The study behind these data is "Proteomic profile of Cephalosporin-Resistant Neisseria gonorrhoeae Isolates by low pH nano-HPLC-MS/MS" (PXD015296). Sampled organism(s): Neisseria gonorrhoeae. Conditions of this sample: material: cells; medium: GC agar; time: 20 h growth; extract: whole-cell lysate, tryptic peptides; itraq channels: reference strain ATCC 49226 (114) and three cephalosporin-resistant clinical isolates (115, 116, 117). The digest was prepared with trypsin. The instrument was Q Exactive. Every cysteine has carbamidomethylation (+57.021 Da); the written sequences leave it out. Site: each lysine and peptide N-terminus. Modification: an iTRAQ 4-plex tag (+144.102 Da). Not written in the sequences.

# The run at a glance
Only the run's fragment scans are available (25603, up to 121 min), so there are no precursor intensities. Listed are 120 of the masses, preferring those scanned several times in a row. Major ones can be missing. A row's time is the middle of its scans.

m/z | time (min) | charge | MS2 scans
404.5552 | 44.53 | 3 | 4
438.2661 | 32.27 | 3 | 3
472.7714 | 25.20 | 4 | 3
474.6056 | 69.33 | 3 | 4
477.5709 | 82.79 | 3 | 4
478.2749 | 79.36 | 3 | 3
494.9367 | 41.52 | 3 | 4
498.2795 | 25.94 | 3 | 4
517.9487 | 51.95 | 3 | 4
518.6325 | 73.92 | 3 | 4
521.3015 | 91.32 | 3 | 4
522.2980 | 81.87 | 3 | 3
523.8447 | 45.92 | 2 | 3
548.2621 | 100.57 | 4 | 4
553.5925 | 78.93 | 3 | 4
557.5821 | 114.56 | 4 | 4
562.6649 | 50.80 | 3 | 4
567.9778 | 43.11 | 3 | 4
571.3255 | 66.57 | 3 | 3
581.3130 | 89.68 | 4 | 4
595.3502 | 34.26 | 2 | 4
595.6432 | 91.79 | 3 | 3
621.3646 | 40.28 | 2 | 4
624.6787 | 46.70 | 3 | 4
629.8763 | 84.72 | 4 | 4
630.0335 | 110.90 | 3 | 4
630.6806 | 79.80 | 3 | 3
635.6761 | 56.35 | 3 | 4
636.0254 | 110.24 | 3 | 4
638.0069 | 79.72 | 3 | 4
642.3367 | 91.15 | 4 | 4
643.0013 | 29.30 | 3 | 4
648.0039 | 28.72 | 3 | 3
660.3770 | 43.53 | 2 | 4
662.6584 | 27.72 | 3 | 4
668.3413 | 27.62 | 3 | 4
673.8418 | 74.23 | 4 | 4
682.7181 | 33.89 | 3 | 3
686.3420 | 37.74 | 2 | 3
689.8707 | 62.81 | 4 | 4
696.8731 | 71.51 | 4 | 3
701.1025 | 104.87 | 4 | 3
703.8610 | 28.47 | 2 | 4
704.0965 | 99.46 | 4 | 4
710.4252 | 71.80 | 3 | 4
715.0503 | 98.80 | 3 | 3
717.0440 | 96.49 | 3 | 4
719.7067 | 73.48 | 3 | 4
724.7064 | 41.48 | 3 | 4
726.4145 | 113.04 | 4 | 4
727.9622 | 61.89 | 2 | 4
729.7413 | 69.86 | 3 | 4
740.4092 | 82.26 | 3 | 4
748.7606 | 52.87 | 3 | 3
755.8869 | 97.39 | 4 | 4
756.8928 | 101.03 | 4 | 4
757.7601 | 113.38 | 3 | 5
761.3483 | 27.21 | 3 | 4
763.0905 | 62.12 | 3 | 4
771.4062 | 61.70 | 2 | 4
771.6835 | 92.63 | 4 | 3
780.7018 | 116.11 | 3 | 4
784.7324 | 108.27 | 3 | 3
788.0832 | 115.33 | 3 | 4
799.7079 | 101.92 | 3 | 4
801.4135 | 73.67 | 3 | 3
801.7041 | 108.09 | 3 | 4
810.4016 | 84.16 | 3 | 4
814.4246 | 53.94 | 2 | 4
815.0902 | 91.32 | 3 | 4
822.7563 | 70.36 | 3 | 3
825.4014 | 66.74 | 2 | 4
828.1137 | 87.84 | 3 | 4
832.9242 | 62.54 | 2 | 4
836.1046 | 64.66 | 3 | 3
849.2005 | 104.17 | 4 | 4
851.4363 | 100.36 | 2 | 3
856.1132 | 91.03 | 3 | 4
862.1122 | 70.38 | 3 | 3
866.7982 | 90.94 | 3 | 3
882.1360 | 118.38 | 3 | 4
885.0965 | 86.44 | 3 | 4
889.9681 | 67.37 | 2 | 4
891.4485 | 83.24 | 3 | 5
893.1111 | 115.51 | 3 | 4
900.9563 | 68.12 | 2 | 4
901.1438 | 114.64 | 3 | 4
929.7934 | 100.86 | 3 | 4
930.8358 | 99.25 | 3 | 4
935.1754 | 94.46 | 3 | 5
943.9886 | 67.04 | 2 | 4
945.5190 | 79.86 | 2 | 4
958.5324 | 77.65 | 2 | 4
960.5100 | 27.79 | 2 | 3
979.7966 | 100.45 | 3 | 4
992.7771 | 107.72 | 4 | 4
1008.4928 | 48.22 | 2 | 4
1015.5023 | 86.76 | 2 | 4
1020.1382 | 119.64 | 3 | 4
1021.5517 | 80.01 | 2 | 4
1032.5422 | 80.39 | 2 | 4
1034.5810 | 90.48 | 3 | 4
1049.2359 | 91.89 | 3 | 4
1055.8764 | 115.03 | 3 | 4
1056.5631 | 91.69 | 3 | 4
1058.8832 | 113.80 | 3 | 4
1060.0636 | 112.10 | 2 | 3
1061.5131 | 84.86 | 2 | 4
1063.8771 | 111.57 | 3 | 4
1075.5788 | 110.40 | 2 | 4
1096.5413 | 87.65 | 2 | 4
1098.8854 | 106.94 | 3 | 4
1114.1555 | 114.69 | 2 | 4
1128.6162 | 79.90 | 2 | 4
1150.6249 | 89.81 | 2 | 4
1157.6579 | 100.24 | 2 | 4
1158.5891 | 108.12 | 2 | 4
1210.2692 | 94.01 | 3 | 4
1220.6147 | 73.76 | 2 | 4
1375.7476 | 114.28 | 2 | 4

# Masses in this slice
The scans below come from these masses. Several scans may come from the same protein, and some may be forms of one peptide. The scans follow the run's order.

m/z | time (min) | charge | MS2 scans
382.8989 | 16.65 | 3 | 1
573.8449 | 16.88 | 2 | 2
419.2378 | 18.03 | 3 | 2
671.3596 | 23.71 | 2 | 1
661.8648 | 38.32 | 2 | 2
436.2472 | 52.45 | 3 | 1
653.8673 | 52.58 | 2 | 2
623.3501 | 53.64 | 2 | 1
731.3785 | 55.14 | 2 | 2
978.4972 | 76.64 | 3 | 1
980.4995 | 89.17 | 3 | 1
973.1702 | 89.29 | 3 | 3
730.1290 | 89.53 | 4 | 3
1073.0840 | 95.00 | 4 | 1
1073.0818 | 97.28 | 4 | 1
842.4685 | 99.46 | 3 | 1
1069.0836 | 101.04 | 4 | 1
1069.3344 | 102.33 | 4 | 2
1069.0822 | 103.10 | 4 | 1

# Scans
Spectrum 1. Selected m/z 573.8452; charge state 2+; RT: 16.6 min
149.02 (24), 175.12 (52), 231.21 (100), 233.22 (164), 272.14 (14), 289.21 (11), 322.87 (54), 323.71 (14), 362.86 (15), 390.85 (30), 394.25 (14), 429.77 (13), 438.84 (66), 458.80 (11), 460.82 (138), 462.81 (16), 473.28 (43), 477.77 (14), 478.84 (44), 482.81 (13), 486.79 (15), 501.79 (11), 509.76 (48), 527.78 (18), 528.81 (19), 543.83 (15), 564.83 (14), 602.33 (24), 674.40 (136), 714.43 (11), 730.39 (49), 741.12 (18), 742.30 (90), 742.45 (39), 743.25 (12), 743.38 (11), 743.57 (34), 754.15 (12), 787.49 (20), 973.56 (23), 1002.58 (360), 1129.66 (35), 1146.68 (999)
Best hit: KQELANR (confidence 0.90)
Protein: Bifunctional protein PutA (putA, A0AB74EAK9)
Matched peaks: 175.12 = y1, 272.14 = y2-17, 394.25 = b4^2+, 429.77 = b5^2+, 473.28 = y4, 486.79 = b6^2+, 602.33 = y5, 674.40 = b3, 730.39 = y6, 787.49 = b4, 1146.68 = prec

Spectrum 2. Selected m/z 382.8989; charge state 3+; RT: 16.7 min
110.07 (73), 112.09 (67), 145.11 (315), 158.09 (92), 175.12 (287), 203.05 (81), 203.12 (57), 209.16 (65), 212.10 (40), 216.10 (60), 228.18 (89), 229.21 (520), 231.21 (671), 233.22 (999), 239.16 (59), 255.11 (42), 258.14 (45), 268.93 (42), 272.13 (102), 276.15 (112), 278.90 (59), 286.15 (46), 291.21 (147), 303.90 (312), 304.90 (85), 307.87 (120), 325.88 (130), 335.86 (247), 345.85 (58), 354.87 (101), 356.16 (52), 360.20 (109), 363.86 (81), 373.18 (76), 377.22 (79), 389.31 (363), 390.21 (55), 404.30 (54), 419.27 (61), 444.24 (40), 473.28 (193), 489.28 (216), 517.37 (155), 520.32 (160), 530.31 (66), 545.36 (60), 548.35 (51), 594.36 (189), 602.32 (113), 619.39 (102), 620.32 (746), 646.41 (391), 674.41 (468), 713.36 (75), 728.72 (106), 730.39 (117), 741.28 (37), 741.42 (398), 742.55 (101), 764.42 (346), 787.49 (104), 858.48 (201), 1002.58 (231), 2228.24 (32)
Same neutral mass as scan 1, in a different charge state and at about the same time. The peaks in common include that scan's b3, b4, y1, y4, y5 and y6.
Best hit: KQELANR (confidence 0.99)
Protein: Bifunctional protein PutA (putA, A0AB74EAK9)
Matched peaks: 112.09 = imm R-17, 145.11 = intact tag, 158.09 = y1-17, 175.12 = y1, 209.16 = b1^2+, 272.13 = y2-17, 360.20 = y3, 377.22 = prec-17^3+, 389.31 = a1, 473.28 = y4, 517.37 = a2, 545.36 = b2, 602.32 = y5, 646.41 = a3, 674.41 = b3, 713.36 = y6-17, 730.39 = y6, 787.49 = b4

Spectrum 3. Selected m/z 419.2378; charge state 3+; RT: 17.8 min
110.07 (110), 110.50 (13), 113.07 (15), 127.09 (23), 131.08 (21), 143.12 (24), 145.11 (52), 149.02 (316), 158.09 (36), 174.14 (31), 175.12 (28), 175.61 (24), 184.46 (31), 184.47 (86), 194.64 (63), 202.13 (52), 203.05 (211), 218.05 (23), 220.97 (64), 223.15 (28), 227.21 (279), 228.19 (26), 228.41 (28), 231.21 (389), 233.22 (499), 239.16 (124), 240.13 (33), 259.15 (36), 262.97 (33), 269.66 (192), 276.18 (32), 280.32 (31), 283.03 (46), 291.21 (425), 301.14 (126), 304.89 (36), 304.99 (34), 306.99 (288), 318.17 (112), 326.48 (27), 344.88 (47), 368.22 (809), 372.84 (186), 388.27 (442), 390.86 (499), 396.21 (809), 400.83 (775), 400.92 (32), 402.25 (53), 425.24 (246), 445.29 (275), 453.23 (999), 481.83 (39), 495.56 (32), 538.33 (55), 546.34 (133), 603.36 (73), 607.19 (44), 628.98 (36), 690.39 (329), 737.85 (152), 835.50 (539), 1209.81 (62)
Best hit: GGHGLSGTGPK (confidence 0.99)
Protein: Bifunctional protein PutA (putA, A0AB74EAK9)
Matched peaks: 110.07 = imm H, 145.11 = intact tag, 174.14 = a1, 194.64 = y2^2+, 202.13 = b1, 223.15 = y3^2+, 259.15 = b2, 291.21 = y1, 318.17 = b6-18^2+, 368.22 = a3, 388.27 = y2, 396.21 = b3, 402.25 = y7^2+, 425.24 = a4, 445.29 = y3, 453.23 = b4, 546.34 = y4, 603.36 = y5, 690.39 = y6

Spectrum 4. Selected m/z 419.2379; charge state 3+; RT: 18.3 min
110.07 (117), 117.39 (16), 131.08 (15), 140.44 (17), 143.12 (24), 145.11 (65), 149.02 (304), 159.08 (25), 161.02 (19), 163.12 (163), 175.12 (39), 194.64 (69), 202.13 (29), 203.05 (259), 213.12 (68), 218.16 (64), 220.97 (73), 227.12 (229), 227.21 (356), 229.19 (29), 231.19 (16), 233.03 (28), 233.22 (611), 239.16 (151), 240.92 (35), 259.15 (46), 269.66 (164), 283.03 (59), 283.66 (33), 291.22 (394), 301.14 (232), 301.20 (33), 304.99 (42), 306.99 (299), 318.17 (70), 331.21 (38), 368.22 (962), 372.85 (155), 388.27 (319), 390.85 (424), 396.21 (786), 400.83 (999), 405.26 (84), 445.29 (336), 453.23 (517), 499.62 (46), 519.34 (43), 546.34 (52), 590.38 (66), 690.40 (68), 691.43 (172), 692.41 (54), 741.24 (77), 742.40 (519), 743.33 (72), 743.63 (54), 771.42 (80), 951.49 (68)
The same precursor as scan 3. Shared peaks include scan 3's b3, b4, y1, y2, y2^2+, y3, y4 and y6.
Best hit: GGHGLSGTGPK (confidence 0.99)
Protein: Bifunctional protein PutA (putA, A0AB74EAK9)
Matched peaks: 110.07 = imm H, 145.11 = intact tag, 194.64 = y2^2+, 202.13 = b1, 227.12 = b4^2+, 259.15 = b2, 283.66 = b5^2+, 291.22 = y1, 318.17 = b6-18^2+, 368.22 = a3, 388.27 = y2, 396.21 = b3, 445.29 = y3, 453.23 = b4, 546.34 = y4, 690.40 = y6

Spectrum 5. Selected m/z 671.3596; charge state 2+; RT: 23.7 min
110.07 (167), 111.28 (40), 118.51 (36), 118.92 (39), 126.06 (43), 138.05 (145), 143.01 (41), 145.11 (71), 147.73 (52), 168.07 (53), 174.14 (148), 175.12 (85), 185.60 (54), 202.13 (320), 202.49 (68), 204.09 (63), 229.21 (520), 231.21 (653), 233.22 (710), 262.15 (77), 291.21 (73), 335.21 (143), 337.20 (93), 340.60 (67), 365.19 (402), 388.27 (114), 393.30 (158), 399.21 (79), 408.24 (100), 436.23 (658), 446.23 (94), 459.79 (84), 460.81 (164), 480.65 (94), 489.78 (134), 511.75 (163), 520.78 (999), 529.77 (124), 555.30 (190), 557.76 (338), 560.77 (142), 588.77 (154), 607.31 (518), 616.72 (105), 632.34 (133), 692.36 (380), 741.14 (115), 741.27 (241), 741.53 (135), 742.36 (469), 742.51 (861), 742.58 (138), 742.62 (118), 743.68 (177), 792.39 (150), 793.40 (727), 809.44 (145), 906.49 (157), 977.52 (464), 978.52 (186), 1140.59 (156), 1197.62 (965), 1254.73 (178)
Best hit: GYALTHGVHSR (confidence 0.99)
Protein: Bifunctional protein PutA (putA, A0AB74EAK9)
Matched peaks: 110.07 = imm H, 145.11 = intact tag, 174.14 = a1, 175.12 = y1, 202.13 = b1, 262.15 = y2, 337.20 = a2, 365.19 = b2, 399.21 = y3, 408.24 = a3, 436.23 = b3, 555.30 = y5, 632.34 = b5-18, 692.36 = y6, 793.40 = y7, 906.49 = y8, 977.52 = y9, 1140.59 = y10

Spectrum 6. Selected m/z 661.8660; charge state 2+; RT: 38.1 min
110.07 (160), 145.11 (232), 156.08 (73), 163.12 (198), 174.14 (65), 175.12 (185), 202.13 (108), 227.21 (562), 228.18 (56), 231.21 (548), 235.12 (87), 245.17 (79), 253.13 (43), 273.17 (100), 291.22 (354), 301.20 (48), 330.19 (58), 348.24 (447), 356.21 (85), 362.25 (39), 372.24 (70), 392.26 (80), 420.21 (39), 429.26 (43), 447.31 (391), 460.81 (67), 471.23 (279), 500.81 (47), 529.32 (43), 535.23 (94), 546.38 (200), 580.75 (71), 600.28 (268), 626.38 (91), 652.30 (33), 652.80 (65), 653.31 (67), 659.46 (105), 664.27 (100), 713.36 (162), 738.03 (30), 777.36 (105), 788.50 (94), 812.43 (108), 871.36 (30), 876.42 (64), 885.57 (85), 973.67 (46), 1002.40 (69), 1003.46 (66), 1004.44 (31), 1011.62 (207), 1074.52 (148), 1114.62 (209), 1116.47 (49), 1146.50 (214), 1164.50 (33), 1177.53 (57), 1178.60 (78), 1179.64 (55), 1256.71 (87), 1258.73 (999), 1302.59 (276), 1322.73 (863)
Best hit: GAM[Oxidation]DELVVGK (confidence 0.99)
Protein: Bifunctional protein PutA (putA, A0AB74EAK9)
Matched peaks: 145.11 = intact tag, 174.14 = a1, 202.13 = b1, 245.17 = a2, 273.17 = b2, 291.22 = y1, 348.24 = y2, 356.21 = b3-64, 420.21 = b3, 447.31 = y3, 471.23 = b4-64, 535.23 = b4, 546.38 = y4, 600.28 = b5-64, 659.46 = y5, 664.27 = b5, 713.36 = b6-64, 777.36 = b6, 788.50 = y6, 812.43 = b7-64, 876.42 = b7

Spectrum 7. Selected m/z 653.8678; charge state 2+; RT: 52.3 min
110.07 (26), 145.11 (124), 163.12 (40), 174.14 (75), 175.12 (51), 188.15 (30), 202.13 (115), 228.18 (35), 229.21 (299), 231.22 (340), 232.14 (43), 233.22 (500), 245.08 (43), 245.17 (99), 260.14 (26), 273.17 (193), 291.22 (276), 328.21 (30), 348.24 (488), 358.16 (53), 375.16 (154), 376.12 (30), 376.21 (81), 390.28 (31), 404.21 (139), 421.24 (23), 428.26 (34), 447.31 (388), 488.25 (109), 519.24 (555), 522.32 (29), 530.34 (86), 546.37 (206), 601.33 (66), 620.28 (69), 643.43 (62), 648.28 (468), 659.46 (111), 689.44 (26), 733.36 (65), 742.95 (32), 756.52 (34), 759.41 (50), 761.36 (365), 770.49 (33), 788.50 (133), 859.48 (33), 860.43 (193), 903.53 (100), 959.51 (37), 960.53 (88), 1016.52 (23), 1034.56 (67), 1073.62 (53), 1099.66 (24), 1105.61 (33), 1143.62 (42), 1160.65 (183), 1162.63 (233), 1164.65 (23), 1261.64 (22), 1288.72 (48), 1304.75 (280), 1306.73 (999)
Compared with scan 6, the neutral mass is about 16.00 Da lighter. Recurring here: scan 6's b1, b2, y1, y2, y3, y4, y5 and y6. Moved by the same mass: scan 6's b3 to 404.21, b4 to 519.24, b5 to 648.28, b6 to 761.36, b7 to 860.43.
Best hit: GAMDELVVGK (confidence 0.99)
Protein: Bifunctional protein PutA (putA, A0AB74EAK9)
Matched peaks: 145.11 = intact tag, 174.14 = a1, 202.13 = b1, 245.08 = internal DE, 245.17 = a2, 273.17 = b2, 291.22 = y1, 348.24 = y2, 358.16 = internal DEL, 376.12 = internal MDE, 376.21 = a3, 404.21 = b3, 447.31 = y3, 519.24 = b4, 546.37 = y4, 620.28 = a5, 648.28 = b5, 659.46 = y5, 733.36 = a6, 761.36 = b6, 770.49 = y6-18, 788.50 = y6, 860.43 = b7, 903.53 = y7, 959.51 = b8, 1016.52 = b9, 1034.56 = y8, 1105.61 = y9, 1306.73 = prec

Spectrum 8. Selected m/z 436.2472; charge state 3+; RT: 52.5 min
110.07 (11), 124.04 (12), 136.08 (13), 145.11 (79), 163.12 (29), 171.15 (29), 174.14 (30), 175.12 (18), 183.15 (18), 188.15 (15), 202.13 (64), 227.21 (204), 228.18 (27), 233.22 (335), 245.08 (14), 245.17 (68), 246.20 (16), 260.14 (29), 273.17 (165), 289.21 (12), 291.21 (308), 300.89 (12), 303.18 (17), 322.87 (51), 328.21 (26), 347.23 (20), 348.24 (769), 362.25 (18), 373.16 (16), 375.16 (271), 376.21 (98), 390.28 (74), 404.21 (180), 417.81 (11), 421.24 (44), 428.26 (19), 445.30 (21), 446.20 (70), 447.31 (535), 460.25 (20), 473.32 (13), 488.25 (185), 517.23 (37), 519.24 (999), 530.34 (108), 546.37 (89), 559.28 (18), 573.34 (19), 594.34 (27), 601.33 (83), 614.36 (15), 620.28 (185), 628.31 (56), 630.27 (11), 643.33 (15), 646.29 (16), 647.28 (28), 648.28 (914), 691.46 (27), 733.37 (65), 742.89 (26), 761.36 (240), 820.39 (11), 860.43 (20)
The same neutral mass as scan 7, at another charge and at about the same time. Shared peaks include scan 7's b4, b5, b6, b7, y1, y2, y3 and y4.
Best hit: GAMDELVVGK (confidence 0.99)
Protein: Bifunctional protein PutA (putA, A0AB74EAK9)
Matched peaks: 145.11 = intact tag, 174.14 = a1, 202.13 = b1, 245.08 = internal DE, 245.17 = a2, 273.17 = b2, 291.21 = y1, 348.24 = y2, 376.21 = a3, 404.21 = b3, 447.31 = y3, 519.24 = b4, 546.37 = y4, 620.28 = a5, 630.27 = b5-18, 648.28 = b5, 733.37 = a6, 761.36 = b6, 860.43 = b7

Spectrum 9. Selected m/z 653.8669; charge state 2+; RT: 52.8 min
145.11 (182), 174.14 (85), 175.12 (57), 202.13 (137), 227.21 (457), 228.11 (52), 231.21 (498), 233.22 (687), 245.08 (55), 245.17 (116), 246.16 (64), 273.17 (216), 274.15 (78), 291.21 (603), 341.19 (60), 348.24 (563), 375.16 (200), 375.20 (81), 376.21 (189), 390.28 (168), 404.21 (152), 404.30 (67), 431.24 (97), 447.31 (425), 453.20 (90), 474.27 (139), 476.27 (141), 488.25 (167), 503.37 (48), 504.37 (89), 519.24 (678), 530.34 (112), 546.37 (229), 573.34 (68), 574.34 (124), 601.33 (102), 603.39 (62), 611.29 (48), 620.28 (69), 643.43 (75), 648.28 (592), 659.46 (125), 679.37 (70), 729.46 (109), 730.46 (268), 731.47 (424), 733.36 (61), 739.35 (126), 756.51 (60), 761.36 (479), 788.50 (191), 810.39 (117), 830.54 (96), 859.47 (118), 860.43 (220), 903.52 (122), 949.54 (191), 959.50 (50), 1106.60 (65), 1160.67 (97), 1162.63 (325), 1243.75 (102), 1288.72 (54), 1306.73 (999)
Same neutral mass as scan 8, in a different charge state and at about the same time. The peaks in common include scan 8's b4, b5, b6, b7, y1, y2, y3 and y4.
Best hit: GAMDELVVGK (confidence 0.99)
Protein: Bifunctional protein PutA (putA, A0AB74EAK9)
Matched peaks: 145.11 = intact tag, 174.14 = a1, 202.13 = b1, 245.08 = internal DE, 245.17 = a2, 273.17 = b2, 291.21 = y1, 348.24 = y2, 404.21 = b3, 447.31 = y3, 519.24 = b4, 546.37 = y4, 620.28 = a5, 648.28 = b5, 659.46 = y5, 761.36 = b6, 788.50 = y6, 860.43 = b7, 903.52 = y7, 959.50 = b8, 1306.73 = prec

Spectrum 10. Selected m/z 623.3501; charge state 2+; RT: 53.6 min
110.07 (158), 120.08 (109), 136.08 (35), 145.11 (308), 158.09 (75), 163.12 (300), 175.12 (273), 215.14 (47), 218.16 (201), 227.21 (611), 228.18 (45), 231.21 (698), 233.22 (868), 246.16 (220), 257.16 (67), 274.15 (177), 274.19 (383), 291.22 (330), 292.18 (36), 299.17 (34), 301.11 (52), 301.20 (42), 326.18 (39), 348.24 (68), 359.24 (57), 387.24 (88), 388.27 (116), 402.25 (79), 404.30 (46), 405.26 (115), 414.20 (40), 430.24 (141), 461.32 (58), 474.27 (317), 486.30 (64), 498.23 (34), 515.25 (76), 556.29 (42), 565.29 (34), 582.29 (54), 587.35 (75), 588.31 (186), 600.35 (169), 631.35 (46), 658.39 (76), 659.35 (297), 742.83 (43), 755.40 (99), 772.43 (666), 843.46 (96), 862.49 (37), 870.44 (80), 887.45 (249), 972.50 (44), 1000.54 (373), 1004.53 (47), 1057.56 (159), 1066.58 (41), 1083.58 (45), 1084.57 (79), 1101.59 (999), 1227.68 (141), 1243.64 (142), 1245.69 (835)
Best hit: TLN[Deamidated]NAIAEVR (confidence 0.90); alternatively TLNN[Deamidated]AIAEVR (confidence 0.05)
The fragments leave the site open.
Protein: Bifunctional protein PutA (putA, A0AB74EAK9)
Matched peaks, assuming the first: 145.11 = intact tag, 158.09 = y1-17, 175.12 = y1, 218.16 = a1, 246.16 = b1, 257.16 = y2-17, 274.19 = y2, 299.17 = internal NAI, 301.11 = internal N[Deamidated]NA, 359.24 = b2, 414.20 = internal LN[Deamidated]NA, 474.27 = b3, 587.35 = y5, 588.31 = b4, 631.35 = a5, 658.39 = y6, 659.35 = b5, 755.40 = b6-17, 772.43 = b6, 843.46 = b7, 870.44 = y8-17, 887.45 = y8, 972.50 = b8, 1000.54 = y9, 1245.69 = prec

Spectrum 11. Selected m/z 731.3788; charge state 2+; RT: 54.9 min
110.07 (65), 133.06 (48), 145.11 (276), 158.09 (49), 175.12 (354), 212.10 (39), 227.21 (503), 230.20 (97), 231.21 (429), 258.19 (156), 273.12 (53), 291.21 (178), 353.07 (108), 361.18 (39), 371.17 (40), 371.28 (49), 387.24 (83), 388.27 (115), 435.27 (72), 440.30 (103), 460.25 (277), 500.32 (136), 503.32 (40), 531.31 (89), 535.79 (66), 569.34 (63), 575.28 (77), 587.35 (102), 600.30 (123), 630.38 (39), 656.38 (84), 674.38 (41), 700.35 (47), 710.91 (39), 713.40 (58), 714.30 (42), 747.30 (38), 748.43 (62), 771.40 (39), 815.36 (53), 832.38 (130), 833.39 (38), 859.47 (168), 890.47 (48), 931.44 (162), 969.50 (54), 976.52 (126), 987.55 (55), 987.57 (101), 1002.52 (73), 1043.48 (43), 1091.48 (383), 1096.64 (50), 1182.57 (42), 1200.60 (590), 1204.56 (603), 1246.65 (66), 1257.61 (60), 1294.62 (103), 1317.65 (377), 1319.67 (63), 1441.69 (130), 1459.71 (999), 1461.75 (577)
Best hit: ILCVQEDVADR (confidence 0.99)
Protein: Bifunctional protein PutA (putA, A0AB74EAK9)
Matched peaks: 145.11 = intact tag, 158.09 = y1-17, 175.12 = y1, 230.20 = a1, 258.19 = b1, 273.12 = y2-17, 361.18 = y3, 371.28 = b2, 460.25 = y4, 503.32 = a3, 531.31 = b3, 575.28 = y5, 630.38 = b4, 815.36 = y7-17, 832.38 = y7, 931.44 = y8, 1091.48 = y9, 1204.56 = y10, 1461.75 = prec

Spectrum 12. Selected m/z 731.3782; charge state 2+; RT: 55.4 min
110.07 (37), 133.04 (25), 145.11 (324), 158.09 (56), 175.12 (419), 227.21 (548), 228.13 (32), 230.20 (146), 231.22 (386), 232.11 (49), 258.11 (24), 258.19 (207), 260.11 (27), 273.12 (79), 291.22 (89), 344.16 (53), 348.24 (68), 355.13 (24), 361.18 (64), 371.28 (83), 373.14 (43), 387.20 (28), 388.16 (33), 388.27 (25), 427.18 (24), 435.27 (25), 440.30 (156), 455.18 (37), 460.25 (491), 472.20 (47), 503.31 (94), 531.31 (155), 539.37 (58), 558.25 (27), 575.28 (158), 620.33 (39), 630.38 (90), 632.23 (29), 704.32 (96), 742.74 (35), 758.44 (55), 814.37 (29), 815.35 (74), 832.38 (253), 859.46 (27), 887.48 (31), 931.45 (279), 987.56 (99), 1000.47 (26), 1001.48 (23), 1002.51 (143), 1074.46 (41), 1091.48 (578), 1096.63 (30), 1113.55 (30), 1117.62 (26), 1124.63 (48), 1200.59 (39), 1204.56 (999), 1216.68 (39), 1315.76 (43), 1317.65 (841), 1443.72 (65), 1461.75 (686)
The same precursor as scan 11. The peaks in common include scan 11's y1, y3, y4, y5, y7, y8, y9 and y10.
Best hit: ILCVQEDVADR (confidence 0.99)
Protein: Bifunctional protein PutA (putA, A0AB74EAK9)
Matched peaks: 133.04 = imm C(cam), 145.11 = intact tag, 158.09 = y1-17, 175.12 = y1, 228.13 = internal VQ, 230.20 = a1, 232.11 = internal CV-28, 258.11 = internal QE, 258.19 = b1, 260.11 = internal CV, 273.12 = y2-17, 344.16 = y3-17, 355.13 = internal QED-18, 361.18 = y3, 371.28 = b2, 373.14 = internal QED, 388.16 = internal CVQ, 460.25 = y4, 472.20 = internal VQED, 503.31 = a3, 531.31 = b3, 558.25 = y5-17, 575.28 = y5, 630.38 = b4, 704.32 = y6, 758.44 = b5, 814.37 = y7-18, 815.35 = y7-17, 832.38 = y7, 887.48 = b6, 931.45 = y8, 1002.51 = b7, 1074.46 = y9-17, 1091.48 = y9, 1204.56 = y10, 1461.75 = prec

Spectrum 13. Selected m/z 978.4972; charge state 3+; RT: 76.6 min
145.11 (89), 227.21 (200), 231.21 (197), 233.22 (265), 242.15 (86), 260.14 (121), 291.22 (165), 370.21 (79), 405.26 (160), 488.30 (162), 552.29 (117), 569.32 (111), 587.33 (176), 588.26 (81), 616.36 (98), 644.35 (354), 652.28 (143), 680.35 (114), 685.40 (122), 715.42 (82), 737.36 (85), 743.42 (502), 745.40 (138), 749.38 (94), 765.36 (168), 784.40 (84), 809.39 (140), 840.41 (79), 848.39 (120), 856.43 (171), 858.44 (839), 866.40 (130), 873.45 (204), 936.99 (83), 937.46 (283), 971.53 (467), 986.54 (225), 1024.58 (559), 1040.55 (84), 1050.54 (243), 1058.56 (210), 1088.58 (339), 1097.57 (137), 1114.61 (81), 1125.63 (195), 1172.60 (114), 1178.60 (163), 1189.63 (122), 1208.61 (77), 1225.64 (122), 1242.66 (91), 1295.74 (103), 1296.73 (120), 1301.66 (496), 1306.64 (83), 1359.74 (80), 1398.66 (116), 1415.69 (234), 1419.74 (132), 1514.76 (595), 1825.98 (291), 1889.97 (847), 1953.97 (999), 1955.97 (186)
Best hit: LNSQGVDLSNENVLQQLQEQM[Oxidation]NK (confidence 0.99)
Protein: Bifunctional protein PutA (putA, A0AB74EAK9)
Matched peaks: 145.11 = intact tag, 242.15 = internal LQ, 291.22 = y1, 370.21 = internal LQQ, 405.26 = y2, 488.30 = y3-64, 552.29 = y3, 569.32 = b4-18, 587.33 = b4, 616.36 = a5, 644.35 = b5, 680.35 = y4, 715.42 = a6, 743.42 = b6, 745.40 = y5-64, 809.39 = y5, 858.44 = b7, 873.45 = y6-64, 937.46 = y6, 971.53 = b8, 986.54 = y7-64, 1040.55 = b9-18, 1050.54 = y7, 1058.56 = b9, 1172.60 = b10, 1178.60 = y8, 1242.66 = y9-64, 1301.66 = b11, 1306.64 = y9, 1398.66 = b12-17, 1415.69 = b12, 1419.74 = y10, 1514.76 = b13
Likely co-fragmented peptide: DTSM[Oxidation]GLTPLEGLVM[Oxidation]GTR, 2+, precursor 977.49. Ions: 652.28 = b5, 765.36 = b6, 866.40 = b7, 1088.58 = y10, 1189.63 = y11, 1359.74 = y13

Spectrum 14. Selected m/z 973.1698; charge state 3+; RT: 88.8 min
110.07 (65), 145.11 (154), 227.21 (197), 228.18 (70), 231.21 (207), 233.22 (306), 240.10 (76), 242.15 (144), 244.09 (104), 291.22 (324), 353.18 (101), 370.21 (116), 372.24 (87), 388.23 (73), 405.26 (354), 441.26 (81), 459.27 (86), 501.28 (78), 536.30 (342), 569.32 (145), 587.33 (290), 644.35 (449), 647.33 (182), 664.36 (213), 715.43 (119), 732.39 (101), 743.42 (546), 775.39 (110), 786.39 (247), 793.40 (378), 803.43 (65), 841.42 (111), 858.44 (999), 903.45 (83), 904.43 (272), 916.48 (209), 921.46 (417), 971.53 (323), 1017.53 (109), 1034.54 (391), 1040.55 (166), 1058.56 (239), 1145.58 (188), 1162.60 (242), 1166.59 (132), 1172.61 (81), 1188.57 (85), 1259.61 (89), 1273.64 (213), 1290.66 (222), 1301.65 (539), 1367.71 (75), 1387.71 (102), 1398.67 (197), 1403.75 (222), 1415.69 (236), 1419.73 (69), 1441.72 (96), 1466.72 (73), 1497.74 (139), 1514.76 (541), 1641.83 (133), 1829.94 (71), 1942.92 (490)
Relative to scan 13, the neutral mass is about 15.98 Da lighter. The peaks in common include that scan's b8, b9, b10, b11, b12, b13, y1 and y2. Shifted by that mass: that scan's y3 to 536.30, y4 to 664.36, y5 to 793.40, y6 to 921.46, y7 to 1034.54.
Best hit: LNSQGVDLSNENVLQQLQEQMNK (confidence 0.99)
Protein: Bifunctional protein PutA (putA, A0AB74EAK9)
Matched peaks: 145.11 = intact tag, 242.15 = internal LQ, 244.09 = internal NE, 291.22 = y1, 370.21 = internal LQQ, 372.24 = b2, 388.23 = y2-17, 405.26 = y2, 441.26 = b3-18, 459.27 = b3, 536.30 = y3, 569.32 = b4-18, 587.33 = b4, 644.35 = b5, 647.33 = y4-17, 664.36 = y4, 715.43 = a6, 743.42 = b6, 775.39 = y5-18, 793.40 = y5, 841.42 = b7-17, 858.44 = b7, 903.45 = y6-18, 904.43 = y6-17, 921.46 = y6, 971.53 = b8, 1034.54 = y7, 1040.55 = b9-18, 1058.56 = b9, 1145.58 = y8-17, 1162.60 = y8, 1172.61 = b10, 1273.64 = y21^2+, 1290.66 = y9, 1301.65 = b11, 1398.67 = b12-17, 1403.75 = y10, 1415.69 = b12, 1497.74 = b13-17, 1514.76 = b13
Likely co-fragmented peptide: NMITGAAQMDGAILVCSAADGPMPQTR, 3+, precursor 974.14. Ions: 501.28 = y4, 732.39 = b6, 786.39 = y7, 803.43 = b7

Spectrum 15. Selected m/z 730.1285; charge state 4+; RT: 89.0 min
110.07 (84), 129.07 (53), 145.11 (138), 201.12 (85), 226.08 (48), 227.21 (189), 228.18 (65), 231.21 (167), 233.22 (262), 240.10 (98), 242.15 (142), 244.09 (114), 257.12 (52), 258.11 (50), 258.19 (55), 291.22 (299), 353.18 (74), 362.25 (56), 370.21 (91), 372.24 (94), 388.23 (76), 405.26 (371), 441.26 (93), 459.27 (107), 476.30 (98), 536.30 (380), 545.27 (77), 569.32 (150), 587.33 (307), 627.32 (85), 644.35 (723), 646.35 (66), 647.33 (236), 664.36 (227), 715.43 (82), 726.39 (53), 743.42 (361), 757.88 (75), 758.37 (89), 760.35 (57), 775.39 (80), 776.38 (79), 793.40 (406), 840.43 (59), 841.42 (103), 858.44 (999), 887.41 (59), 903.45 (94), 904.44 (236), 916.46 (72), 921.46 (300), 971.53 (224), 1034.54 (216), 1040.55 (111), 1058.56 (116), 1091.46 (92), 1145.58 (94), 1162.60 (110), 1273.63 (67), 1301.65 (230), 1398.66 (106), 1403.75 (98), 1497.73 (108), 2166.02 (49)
Same neutral mass as scan 14, at another charge and at about the same time. The peaks in common include scan 14's y3, y4, y5, y6, y7, y8, y10 and y21^2+.
Best hit: LNSQGVDLSNENVLQQLQEQMNK (confidence 0.99)
Protein: Bifunctional protein PutA (putA, A0AB74EAK9)
Matched peaks: 145.11 = intact tag, 201.12 = internal LS, 226.08 = internal NE-18, 240.10 = internal QE-18, 242.15 = internal LQ, 244.09 = internal NE, 257.12 = internal QQ, 258.11 = internal QE, 258.19 = b1, 291.22 = y1, 370.21 = internal LQQ, 372.24 = b2, 388.23 = y2-17, 405.26 = y2, 441.26 = b3-18, 459.27 = b3, 536.30 = y3, 569.32 = b4-18, 587.33 = b4, 627.32 = b5-17, 644.35 = b5, 646.35 = y4-18, 647.33 = y4-17, 664.36 = y4, 726.39 = b6-17, 743.42 = b6, 775.39 = y5-18, 793.40 = y5, 840.43 = b7-18, 841.42 = b7-17, 858.44 = b7, 903.45 = y6-18, 904.44 = y6-17, 921.46 = y6, 971.53 = b8, 1034.54 = y7, 1040.55 = b9-18, 1058.56 = b9, 1145.58 = y8-17, 1162.60 = y8, 1273.63 = y21^2+, 1301.65 = b11, 1398.66 = b12-17, 1403.75 = y10, 1497.73 = b13-17

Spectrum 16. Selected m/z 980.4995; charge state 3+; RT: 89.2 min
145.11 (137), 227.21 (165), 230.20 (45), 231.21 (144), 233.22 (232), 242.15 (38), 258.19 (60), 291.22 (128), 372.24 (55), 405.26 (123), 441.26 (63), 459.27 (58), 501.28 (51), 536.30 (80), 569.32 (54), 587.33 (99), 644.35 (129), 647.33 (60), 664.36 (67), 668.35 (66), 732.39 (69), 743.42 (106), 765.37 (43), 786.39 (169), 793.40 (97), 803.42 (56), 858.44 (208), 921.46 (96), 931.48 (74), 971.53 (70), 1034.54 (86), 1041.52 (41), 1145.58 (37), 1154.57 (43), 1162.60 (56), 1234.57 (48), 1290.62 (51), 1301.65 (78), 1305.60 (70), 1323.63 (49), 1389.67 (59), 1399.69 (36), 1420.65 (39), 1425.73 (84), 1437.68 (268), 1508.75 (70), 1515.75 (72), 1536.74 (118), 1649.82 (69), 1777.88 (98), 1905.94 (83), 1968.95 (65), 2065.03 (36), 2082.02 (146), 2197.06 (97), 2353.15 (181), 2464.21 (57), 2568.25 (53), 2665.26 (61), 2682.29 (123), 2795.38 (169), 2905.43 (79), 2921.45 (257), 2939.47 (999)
Against scan 14, the neutral mass is about 21.99 Da heavier. Shared peaks include scan 14's y1, y2, y3, y4, y5, y6, y7 and y8. Shifted by that mass: scan 14's b11 to 1323.63, b12 to 1437.68, b13 to 1536.74.
Best hit: LNSQGVDLSNENVLQQLQEQMNK + a sodium ion in place of a proton (+21.982 Da) (site open) (confidence 0.90)
Protein: Bifunctional protein PutA (putA, A0AB74EAK9)
Matched peaks: 145.11 = intact tag, 230.20 = a1, 242.15 = internal LQ, 258.19 = b1, 291.22 = y1, 372.24 = b2, 405.26 = y2, 441.26 = b3-18, 459.27 = b3, 536.30 = y3, 569.32 = b4-18, 587.33 = b4, 644.35 = b5, 647.33 = y4-17, 664.36 = y4, 743.42 = b6, 793.40 = y5, 858.44 = b7, 921.46 = y6, 971.53 = b8, 1034.54 = y7, 1041.52 = y16^2+, 1145.58 = y8-17, 1162.60 = y8, 1305.60 = b11-18, 1323.63 = b11, 1420.65 = b12-17, 1437.68 = b12, 1508.75 = a13, 1536.74 = b13, 1649.82 = b14, 1777.88 = b15, 1905.94 = b16, 1968.95 = y15, 2065.03 = y16-17, 2082.02 = y16, 2197.06 = y17, 2353.15 = y19, 2464.21 = y20-17, 2568.25 = y21, 2665.26 = y22-17, 2682.29 = y22, 2939.47 = prec

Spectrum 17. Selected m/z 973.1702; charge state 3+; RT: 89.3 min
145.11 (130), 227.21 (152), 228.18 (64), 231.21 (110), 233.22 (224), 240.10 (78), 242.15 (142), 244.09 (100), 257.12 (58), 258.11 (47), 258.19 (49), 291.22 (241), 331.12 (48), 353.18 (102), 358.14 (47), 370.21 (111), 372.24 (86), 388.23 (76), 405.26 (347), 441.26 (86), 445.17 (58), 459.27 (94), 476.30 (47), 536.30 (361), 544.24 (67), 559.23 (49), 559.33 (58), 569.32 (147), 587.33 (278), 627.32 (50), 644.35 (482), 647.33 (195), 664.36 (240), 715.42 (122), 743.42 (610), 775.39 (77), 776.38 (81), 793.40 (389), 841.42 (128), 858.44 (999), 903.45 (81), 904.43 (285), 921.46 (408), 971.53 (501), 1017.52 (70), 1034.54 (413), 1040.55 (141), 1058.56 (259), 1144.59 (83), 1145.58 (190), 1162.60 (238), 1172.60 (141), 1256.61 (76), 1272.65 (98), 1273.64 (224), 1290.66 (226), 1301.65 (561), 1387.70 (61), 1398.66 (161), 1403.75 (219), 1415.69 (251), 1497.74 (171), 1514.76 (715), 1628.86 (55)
Same precursor as scan 14. Shared peaks include that scan's y4, y5, y6, y7, y8, y9, y10 and y21^2+.
Best hit: LNSQGVDLSNENVLQQLQEQMNK (confidence 0.99)
Protein: Bifunctional protein PutA (putA, A0AB74EAK9)
Matched peaks: 240.10 = internal QE-18, 242.15 = internal LQ, 244.09 = internal NE, 257.12 = internal QQ, 258.11 = internal QE, 258.19 = b1, 291.22 = y1, 331.12 = internal SNE, 358.14 = internal NEN, 370.21 = internal LQQ, 372.24 = b2, 388.23 = y2-17, 405.26 = y2, 441.26 = b3-18, 445.17 = internal SNEN, 459.27 = b3, 536.30 = y3, 559.33 = a4, 569.32 = b4-18, 587.33 = b4, 627.32 = b5-17, 644.35 = b5, 647.33 = y4-17, 664.36 = y4, 715.42 = a6, 743.42 = b6, 775.39 = y5-18, 776.38 = y5-17, 793.40 = y5, 841.42 = b7-17, 858.44 = b7, 903.45 = y6-18, 904.43 = y6-17, 921.46 = y6, 971.53 = b8, 1017.52 = y7-17, 1034.54 = y7, 1040.55 = b9-18, 1058.56 = b9, 1144.59 = y8-18, 1145.58 = y8-17, 1162.60 = y8, 1172.60 = b10, 1272.65 = y9-18, 1273.64 = y21^2+, 1290.66 = y9, 1301.65 = b11, 1387.70 = a12, 1398.66 = b12-17, 1403.75 = y10, 1415.69 = b12, 1497.74 = b13-17, 1514.76 = b13

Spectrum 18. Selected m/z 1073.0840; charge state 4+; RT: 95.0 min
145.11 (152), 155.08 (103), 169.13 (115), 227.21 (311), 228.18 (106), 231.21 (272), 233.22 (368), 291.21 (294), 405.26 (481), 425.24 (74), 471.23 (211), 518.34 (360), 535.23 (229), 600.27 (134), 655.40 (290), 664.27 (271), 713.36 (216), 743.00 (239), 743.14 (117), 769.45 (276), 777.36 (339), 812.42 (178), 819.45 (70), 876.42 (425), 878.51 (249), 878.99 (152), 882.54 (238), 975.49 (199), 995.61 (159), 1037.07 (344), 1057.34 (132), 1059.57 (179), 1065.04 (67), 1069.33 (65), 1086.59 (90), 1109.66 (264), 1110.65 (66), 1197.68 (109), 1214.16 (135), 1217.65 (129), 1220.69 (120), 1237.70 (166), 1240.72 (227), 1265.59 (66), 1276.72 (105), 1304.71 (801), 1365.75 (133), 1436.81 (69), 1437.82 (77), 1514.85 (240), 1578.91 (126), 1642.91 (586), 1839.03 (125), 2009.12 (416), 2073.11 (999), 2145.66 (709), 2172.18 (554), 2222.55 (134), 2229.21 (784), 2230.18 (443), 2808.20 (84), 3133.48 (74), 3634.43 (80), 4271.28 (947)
Against scan 6, this peptide measures about 2966.59 Da heavier. Recurring here: that scan's b4, b5, b6, b7 and y1.
Best hit: GAM[Oxidation]DELVVGKPIQLTTDVGPVIDAEAQQNLLNHINK (confidence 0.99)
Protein: Bifunctional protein PutA (putA, A0AB74EAK9)
Matched peaks: 145.11 = intact tag, 155.08 = internal GP, 291.21 = y1, 405.26 = y2, 425.24 = internal PVID, 471.23 = b4-64, 518.34 = y3, 535.23 = b4, 600.27 = b5-64, 655.40 = y4, 664.27 = b5, 713.36 = b6-64, 769.45 = y5, 777.36 = b6, 812.42 = b7-64, 876.42 = b7, 878.51 = b14^2+, 882.54 = y6, 975.49 = b8, 995.61 = y7, 1037.07 = b17^2+, 1059.57 = y18^2+, 1086.59 = b18^2+, 1109.66 = y8, 1220.69 = y9-17, 1237.70 = y9, 1240.72 = b10-64, 1276.72 = a10, 1304.71 = b10, 1365.75 = y10, 1436.81 = y11, 1514.85 = b12, 1578.91 = b13-64, 1642.91 = b13, 1839.03 = b15-18, 2009.12 = b17-64, 2073.11 = b17, 2172.18 = b18, 2229.21 = b19

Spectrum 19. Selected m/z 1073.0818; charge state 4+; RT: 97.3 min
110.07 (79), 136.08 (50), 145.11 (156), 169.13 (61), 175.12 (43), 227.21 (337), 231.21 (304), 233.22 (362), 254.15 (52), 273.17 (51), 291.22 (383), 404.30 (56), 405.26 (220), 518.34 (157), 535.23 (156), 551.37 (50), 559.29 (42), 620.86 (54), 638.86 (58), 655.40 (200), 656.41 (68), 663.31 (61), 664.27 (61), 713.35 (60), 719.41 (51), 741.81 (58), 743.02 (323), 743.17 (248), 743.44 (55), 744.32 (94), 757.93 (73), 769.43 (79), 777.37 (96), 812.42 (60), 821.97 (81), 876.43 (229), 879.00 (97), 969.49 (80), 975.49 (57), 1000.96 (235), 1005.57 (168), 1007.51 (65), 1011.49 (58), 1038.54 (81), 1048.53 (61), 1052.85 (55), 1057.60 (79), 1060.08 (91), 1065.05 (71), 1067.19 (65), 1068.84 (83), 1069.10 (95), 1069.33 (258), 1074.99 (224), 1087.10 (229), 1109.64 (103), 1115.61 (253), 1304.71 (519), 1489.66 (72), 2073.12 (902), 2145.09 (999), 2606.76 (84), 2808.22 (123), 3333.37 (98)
Same precursor as scan 18, but 2 min later. The peaks in common include that scan's b10, b17, y1, y2, y3, y4, y5 and y8.
Best hit: GAM[Oxidation]DELVVGKPIQLTTDVGPVIDAEAQQNLLNHINK (confidence 0.90)
Protein: Bifunctional protein PutA (putA, A0AB74EAK9)
Matched peaks: 110.07 = imm H, 145.11 = intact tag, 254.15 = internal VGP, 273.17 = b2, 291.22 = y1, 405.26 = y2, 518.34 = y3, 535.23 = b4, 655.40 = y4, 664.27 = b5, 757.93 = b12^2+, 769.43 = y5, 777.37 = b6, 821.97 = b13^2+, 876.43 = b7, 975.49 = b8, 1068.84 = prec-17^4+, 1069.10 = prec-17^4+ isotope, 1109.64 = y8, 1304.71 = b10, 2073.12 = b17

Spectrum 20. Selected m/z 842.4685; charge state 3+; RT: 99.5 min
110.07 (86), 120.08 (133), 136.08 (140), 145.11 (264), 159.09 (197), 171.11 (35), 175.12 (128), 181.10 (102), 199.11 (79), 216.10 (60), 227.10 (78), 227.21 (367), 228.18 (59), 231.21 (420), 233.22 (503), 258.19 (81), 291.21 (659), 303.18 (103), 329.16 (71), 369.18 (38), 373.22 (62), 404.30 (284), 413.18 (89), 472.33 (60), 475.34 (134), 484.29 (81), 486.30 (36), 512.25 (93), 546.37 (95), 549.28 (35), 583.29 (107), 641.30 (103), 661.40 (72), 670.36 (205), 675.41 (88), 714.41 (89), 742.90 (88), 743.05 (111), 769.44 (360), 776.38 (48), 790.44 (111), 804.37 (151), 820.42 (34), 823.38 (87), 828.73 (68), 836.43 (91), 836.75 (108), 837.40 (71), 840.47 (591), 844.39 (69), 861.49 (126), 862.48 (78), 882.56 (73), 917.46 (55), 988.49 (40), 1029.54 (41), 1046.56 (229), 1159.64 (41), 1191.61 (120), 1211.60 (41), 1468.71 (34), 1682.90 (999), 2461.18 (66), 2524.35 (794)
Best hit: IPEWVAPTLSQIGQADEAALK (confidence 0.99)
Protein: Bifunctional protein PutA (putA, A0AB74EAK9)
Matched peaks: 145.11 = intact tag, 159.09 = imm W, 258.19 = b1, 291.21 = y1, 404.30 = y2, 413.18 = internal PEW, 475.34 = y3, 484.29 = b3, 512.25 = internal PEWV, 546.37 = y4, 583.29 = internal PEWVA, 670.36 = b4, 675.41 = y5, 769.44 = b5, 790.44 = y6, 840.47 = b6, 861.49 = y7, 1029.54 = y9-17, 1046.56 = y9, 1159.64 = y10

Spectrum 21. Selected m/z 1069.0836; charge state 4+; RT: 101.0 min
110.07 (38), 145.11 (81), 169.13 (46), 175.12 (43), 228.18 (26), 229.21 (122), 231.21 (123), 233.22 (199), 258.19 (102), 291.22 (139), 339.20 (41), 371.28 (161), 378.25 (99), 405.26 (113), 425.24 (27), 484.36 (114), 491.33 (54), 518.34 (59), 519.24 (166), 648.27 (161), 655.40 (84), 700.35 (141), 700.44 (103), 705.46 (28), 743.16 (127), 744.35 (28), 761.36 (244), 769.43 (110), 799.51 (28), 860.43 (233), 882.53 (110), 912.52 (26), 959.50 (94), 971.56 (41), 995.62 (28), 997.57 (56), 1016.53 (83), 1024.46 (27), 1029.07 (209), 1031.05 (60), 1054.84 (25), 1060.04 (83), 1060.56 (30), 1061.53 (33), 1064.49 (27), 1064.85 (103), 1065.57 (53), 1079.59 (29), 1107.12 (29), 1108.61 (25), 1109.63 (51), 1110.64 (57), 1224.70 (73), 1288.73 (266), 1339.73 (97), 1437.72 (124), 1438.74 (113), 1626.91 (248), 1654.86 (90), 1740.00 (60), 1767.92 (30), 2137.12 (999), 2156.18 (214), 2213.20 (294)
Against scan 19, the neutral mass is about 15.99 Da lighter. The peaks in common include that scan's y1, y2, y3, y4 and y5. Shifted by that mass: that scan's b4 to 519.24, b5 to 648.27, b6 to 761.36, b7 to 860.43, b8 to 959.50.
Best hit: GAMDELVVGKPIQLTTDVGPVIDAEAQQNLLNHINK (confidence 0.99)
Protein: Bifunctional protein PutA (putA, A0AB74EAK9)
Matched peaks: 110.07 = imm H, 145.11 = intact tag, 291.22 = y1, 339.20 = internal PIQ, 405.26 = y2, 425.24 = internal PVID, 518.34 = y3, 519.24 = b4, 648.27 = b5, 655.40 = y4, 761.36 = b6, 769.43 = y5, 860.43 = b7, 882.53 = y6, 912.52 = b15-17^2+, 959.50 = b8, 971.56 = b16^2+, 995.62 = y7, 1016.53 = b9, 1029.07 = b17^2+, 1031.05 = y17^2+, 1064.85 = prec-17^4+, 1107.12 = b19^2+, 1288.73 = b10, 1626.91 = b13, 1740.00 = b14, 2156.18 = b18, 2213.20 = b19

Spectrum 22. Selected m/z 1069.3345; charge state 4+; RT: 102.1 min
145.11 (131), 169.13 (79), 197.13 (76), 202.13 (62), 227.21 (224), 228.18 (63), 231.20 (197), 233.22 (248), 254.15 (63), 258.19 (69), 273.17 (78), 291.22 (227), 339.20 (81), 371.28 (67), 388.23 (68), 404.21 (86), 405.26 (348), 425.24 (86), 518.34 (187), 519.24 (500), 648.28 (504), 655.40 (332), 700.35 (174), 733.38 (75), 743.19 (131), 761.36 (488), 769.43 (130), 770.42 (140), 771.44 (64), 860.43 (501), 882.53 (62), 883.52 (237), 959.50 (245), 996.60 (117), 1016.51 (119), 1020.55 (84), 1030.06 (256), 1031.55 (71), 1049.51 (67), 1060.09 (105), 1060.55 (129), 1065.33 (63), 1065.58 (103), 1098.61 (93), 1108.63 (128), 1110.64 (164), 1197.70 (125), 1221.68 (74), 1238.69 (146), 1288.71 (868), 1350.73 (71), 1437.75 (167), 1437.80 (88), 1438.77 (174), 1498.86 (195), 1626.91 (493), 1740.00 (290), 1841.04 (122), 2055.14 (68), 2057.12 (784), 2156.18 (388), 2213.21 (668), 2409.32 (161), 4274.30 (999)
Against scan 21, the neutral mass is about 1.00 Da heavier. Recurring here: scan 21's b13, b14, b18, b19, y1, y2, y3 and y4. Shifted by that mass, divided by the ion's charge: scan 21's y5 to 770.42, y6 to 883.52, y17^2+ to 1031.55.
Best hit: GAMDELVVGKPIQLTTDVGPVIDAEAQQNLLN[Deamidated]HINK (confidence 0.99)
Protein: Bifunctional protein PutA (putA, A0AB74EAK9)
Matched peaks: 145.11 = intact tag, 169.13 = internal PV-28, 197.13 = internal PV, 202.13 = b1, 254.15 = internal VGP, 273.17 = b2, 291.22 = y1, 339.20 = internal PIQ, 388.23 = y2-17, 404.21 = b3, 405.26 = y2, 425.24 = internal PVID, 518.34 = y3, 519.24 = b4, 648.28 = b5, 655.40 = y4, 761.36 = b6, 770.42 = y5, 860.43 = b7, 883.52 = y6, 959.50 = b8, 996.60 = y7, 1016.51 = b9, 1020.55 = b17-17^2+, 1031.55 = y17^2+, 1110.64 = y8, 1238.69 = y9, 1288.71 = b10, 1437.80 = y11, 1498.86 = b12, 1626.91 = b13, 1740.00 = b14, 1841.04 = b15, 2057.12 = b17, 2156.18 = b18, 2213.21 = b19, 2409.32 = b21, 4274.30 = prec

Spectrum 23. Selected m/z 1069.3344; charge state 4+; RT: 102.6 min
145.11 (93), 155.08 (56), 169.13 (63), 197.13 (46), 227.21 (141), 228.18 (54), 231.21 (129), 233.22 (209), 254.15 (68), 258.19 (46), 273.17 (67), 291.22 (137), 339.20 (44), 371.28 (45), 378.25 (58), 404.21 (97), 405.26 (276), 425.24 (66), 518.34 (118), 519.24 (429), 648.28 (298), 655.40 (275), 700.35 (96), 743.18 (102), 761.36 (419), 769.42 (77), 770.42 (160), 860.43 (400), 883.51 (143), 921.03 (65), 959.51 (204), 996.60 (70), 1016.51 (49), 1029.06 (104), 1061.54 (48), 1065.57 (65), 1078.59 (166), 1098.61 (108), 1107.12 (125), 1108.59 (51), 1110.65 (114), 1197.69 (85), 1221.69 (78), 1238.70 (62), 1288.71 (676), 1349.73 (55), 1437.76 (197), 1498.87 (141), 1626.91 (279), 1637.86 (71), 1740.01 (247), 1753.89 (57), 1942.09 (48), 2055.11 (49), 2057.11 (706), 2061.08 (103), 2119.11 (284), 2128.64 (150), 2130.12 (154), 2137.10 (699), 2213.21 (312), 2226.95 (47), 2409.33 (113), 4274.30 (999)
Same precursor as scan 22. Recurring here: scan 22's y2, y3, y4, y5, y6, y7, y8 and y9.
Best hit: GAMDELVVGKPIQLTTDVGPVIDAEAQQNLLN[Deamidated]HINK (confidence 0.99)
Protein: Bifunctional protein PutA (putA, A0AB74EAK9)
Matched peaks: 145.11 = intact tag, 155.08 = internal GP, 169.13 = internal PV-28, 197.13 = internal PV, 254.15 = internal VGP, 273.17 = b2, 291.22 = y1, 339.20 = internal PIQ, 404.21 = b3, 405.26 = y2, 425.24 = internal PVID, 518.34 = y3, 519.24 = b4, 648.28 = b5, 655.40 = y4, 761.36 = b6, 770.42 = y5, 860.43 = b7, 883.51 = y6, 921.03 = b15^2+, 959.51 = b8, 996.60 = y7, 1016.51 = b9, 1029.06 = b17^2+, 1078.59 = b18^2+, 1098.61 = b19-17^2+, 1107.12 = b19^2+, 1110.65 = y8, 1221.69 = y9-17, 1238.70 = y9, 1288.71 = b10, 1349.73 = y10-17, 1498.87 = b12, 1626.91 = b13, 1637.86 = y13, 1740.01 = b14, 1942.09 = b16, 2057.11 = b17, 2119.11 = y18, 2213.21 = b19, 2409.33 = b21, 4274.30 = prec

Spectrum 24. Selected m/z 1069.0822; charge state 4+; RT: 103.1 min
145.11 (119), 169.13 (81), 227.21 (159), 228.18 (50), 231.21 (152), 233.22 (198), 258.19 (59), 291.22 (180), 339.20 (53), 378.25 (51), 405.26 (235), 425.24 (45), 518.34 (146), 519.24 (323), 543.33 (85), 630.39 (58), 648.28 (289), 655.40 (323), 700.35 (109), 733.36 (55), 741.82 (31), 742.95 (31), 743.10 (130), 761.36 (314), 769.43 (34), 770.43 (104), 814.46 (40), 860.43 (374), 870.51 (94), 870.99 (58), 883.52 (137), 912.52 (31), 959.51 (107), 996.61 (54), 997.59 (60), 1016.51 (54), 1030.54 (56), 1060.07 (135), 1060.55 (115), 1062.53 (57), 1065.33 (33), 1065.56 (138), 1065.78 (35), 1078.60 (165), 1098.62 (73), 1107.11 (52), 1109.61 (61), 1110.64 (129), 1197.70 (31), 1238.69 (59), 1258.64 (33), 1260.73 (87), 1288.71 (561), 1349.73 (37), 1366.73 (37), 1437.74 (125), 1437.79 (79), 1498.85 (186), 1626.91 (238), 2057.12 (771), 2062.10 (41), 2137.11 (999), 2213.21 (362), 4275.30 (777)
Same precursor as scan 21, but 2 min later. Recurring here: scan 21's b10, b13, b19, b19^2+, y1, y2, y3 and y4.
Best hit: GAMDELVVGKPIQLTTDVGPVIDAEAQQNLLNHINK (confidence 0.90)
Protein: Bifunctional protein PutA (putA, A0AB74EAK9)
Matched peaks: 145.11 = intact tag, 291.22 = y1, 339.20 = internal PIQ, 405.26 = y2, 425.24 = internal PVID, 518.34 = y3, 519.24 = b4, 648.28 = b5, 655.40 = y4, 761.36 = b6, 860.43 = b7, 870.51 = b14^2+, 1016.51 = b9, 1078.60 = b18^2+, 1107.11 = b19^2+, 1288.71 = b10, 1498.85 = b12, 1626.91 = b13, 2057.12 = b17, 2213.21 = b19

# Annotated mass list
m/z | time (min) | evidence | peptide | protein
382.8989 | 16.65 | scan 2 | KQELANR | putA
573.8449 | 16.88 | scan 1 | KQELANR | putA
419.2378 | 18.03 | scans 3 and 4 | GGHGLSGTGPK | putA
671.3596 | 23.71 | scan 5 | GYALTHGVHSR | putA
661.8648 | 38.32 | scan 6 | GAM[Oxidation]DELVVGK | putA
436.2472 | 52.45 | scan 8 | GAMDELVVGK | putA
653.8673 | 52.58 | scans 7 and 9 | GAMDELVVGK | putA
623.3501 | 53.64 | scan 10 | TLN[Deamidated]NAIAEVR (site uncertain) | putA
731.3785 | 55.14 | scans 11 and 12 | ILCVQEDVADR | putA
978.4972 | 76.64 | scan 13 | LNSQGVDLSNENVLQQLQEQM[Oxidation]NK | putA
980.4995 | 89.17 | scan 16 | LNSQGVDLSNENVLQQLQEQMNK with a sodium ion in place of a proton (+21.982 Da); the site is not settled | putA
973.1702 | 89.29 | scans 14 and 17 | LNSQGVDLSNENVLQQLQEQMNK | putA
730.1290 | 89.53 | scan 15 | LNSQGVDLSNENVLQQLQEQMNK | putA
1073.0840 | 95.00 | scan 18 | GAM[Oxidation]DELVVGKPIQLTTDVGPVIDAEAQQNLLNHINK | putA
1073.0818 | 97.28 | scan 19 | GAM[Oxidation]DELVVGKPIQLTTDVGPVIDAEAQQNLLNHINK | putA
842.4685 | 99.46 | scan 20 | IPEWVAPTLSQIGQADEAALK | putA
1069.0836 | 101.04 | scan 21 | GAMDELVVGKPIQLTTDVGPVIDAEAQQNLLNHINK | putA
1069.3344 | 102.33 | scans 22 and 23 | GAMDELVVGKPIQLTTDVGPVIDAEAQQNLLN[Deamidated]HINK | putA
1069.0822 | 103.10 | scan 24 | GAMDELVVGKPIQLTTDVGPVIDAEAQQNLLNHINK | putA

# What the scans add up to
- Scans 1, 2, 3, 4, 5, 6, 7, 8, 9, 10, 11, 12, 13, 14, 15, 16, 17, 18, 19, 20, 21, 22, 23 and 24: 9 peptides of Bifunctional protein PutA (putA, A0AB74EAK9). These scans cover residues 521-543, 640-649, 821-831, 838-873, 941-951, 985-995, 1008-1028 and 1152-1158 of its 1201 residues.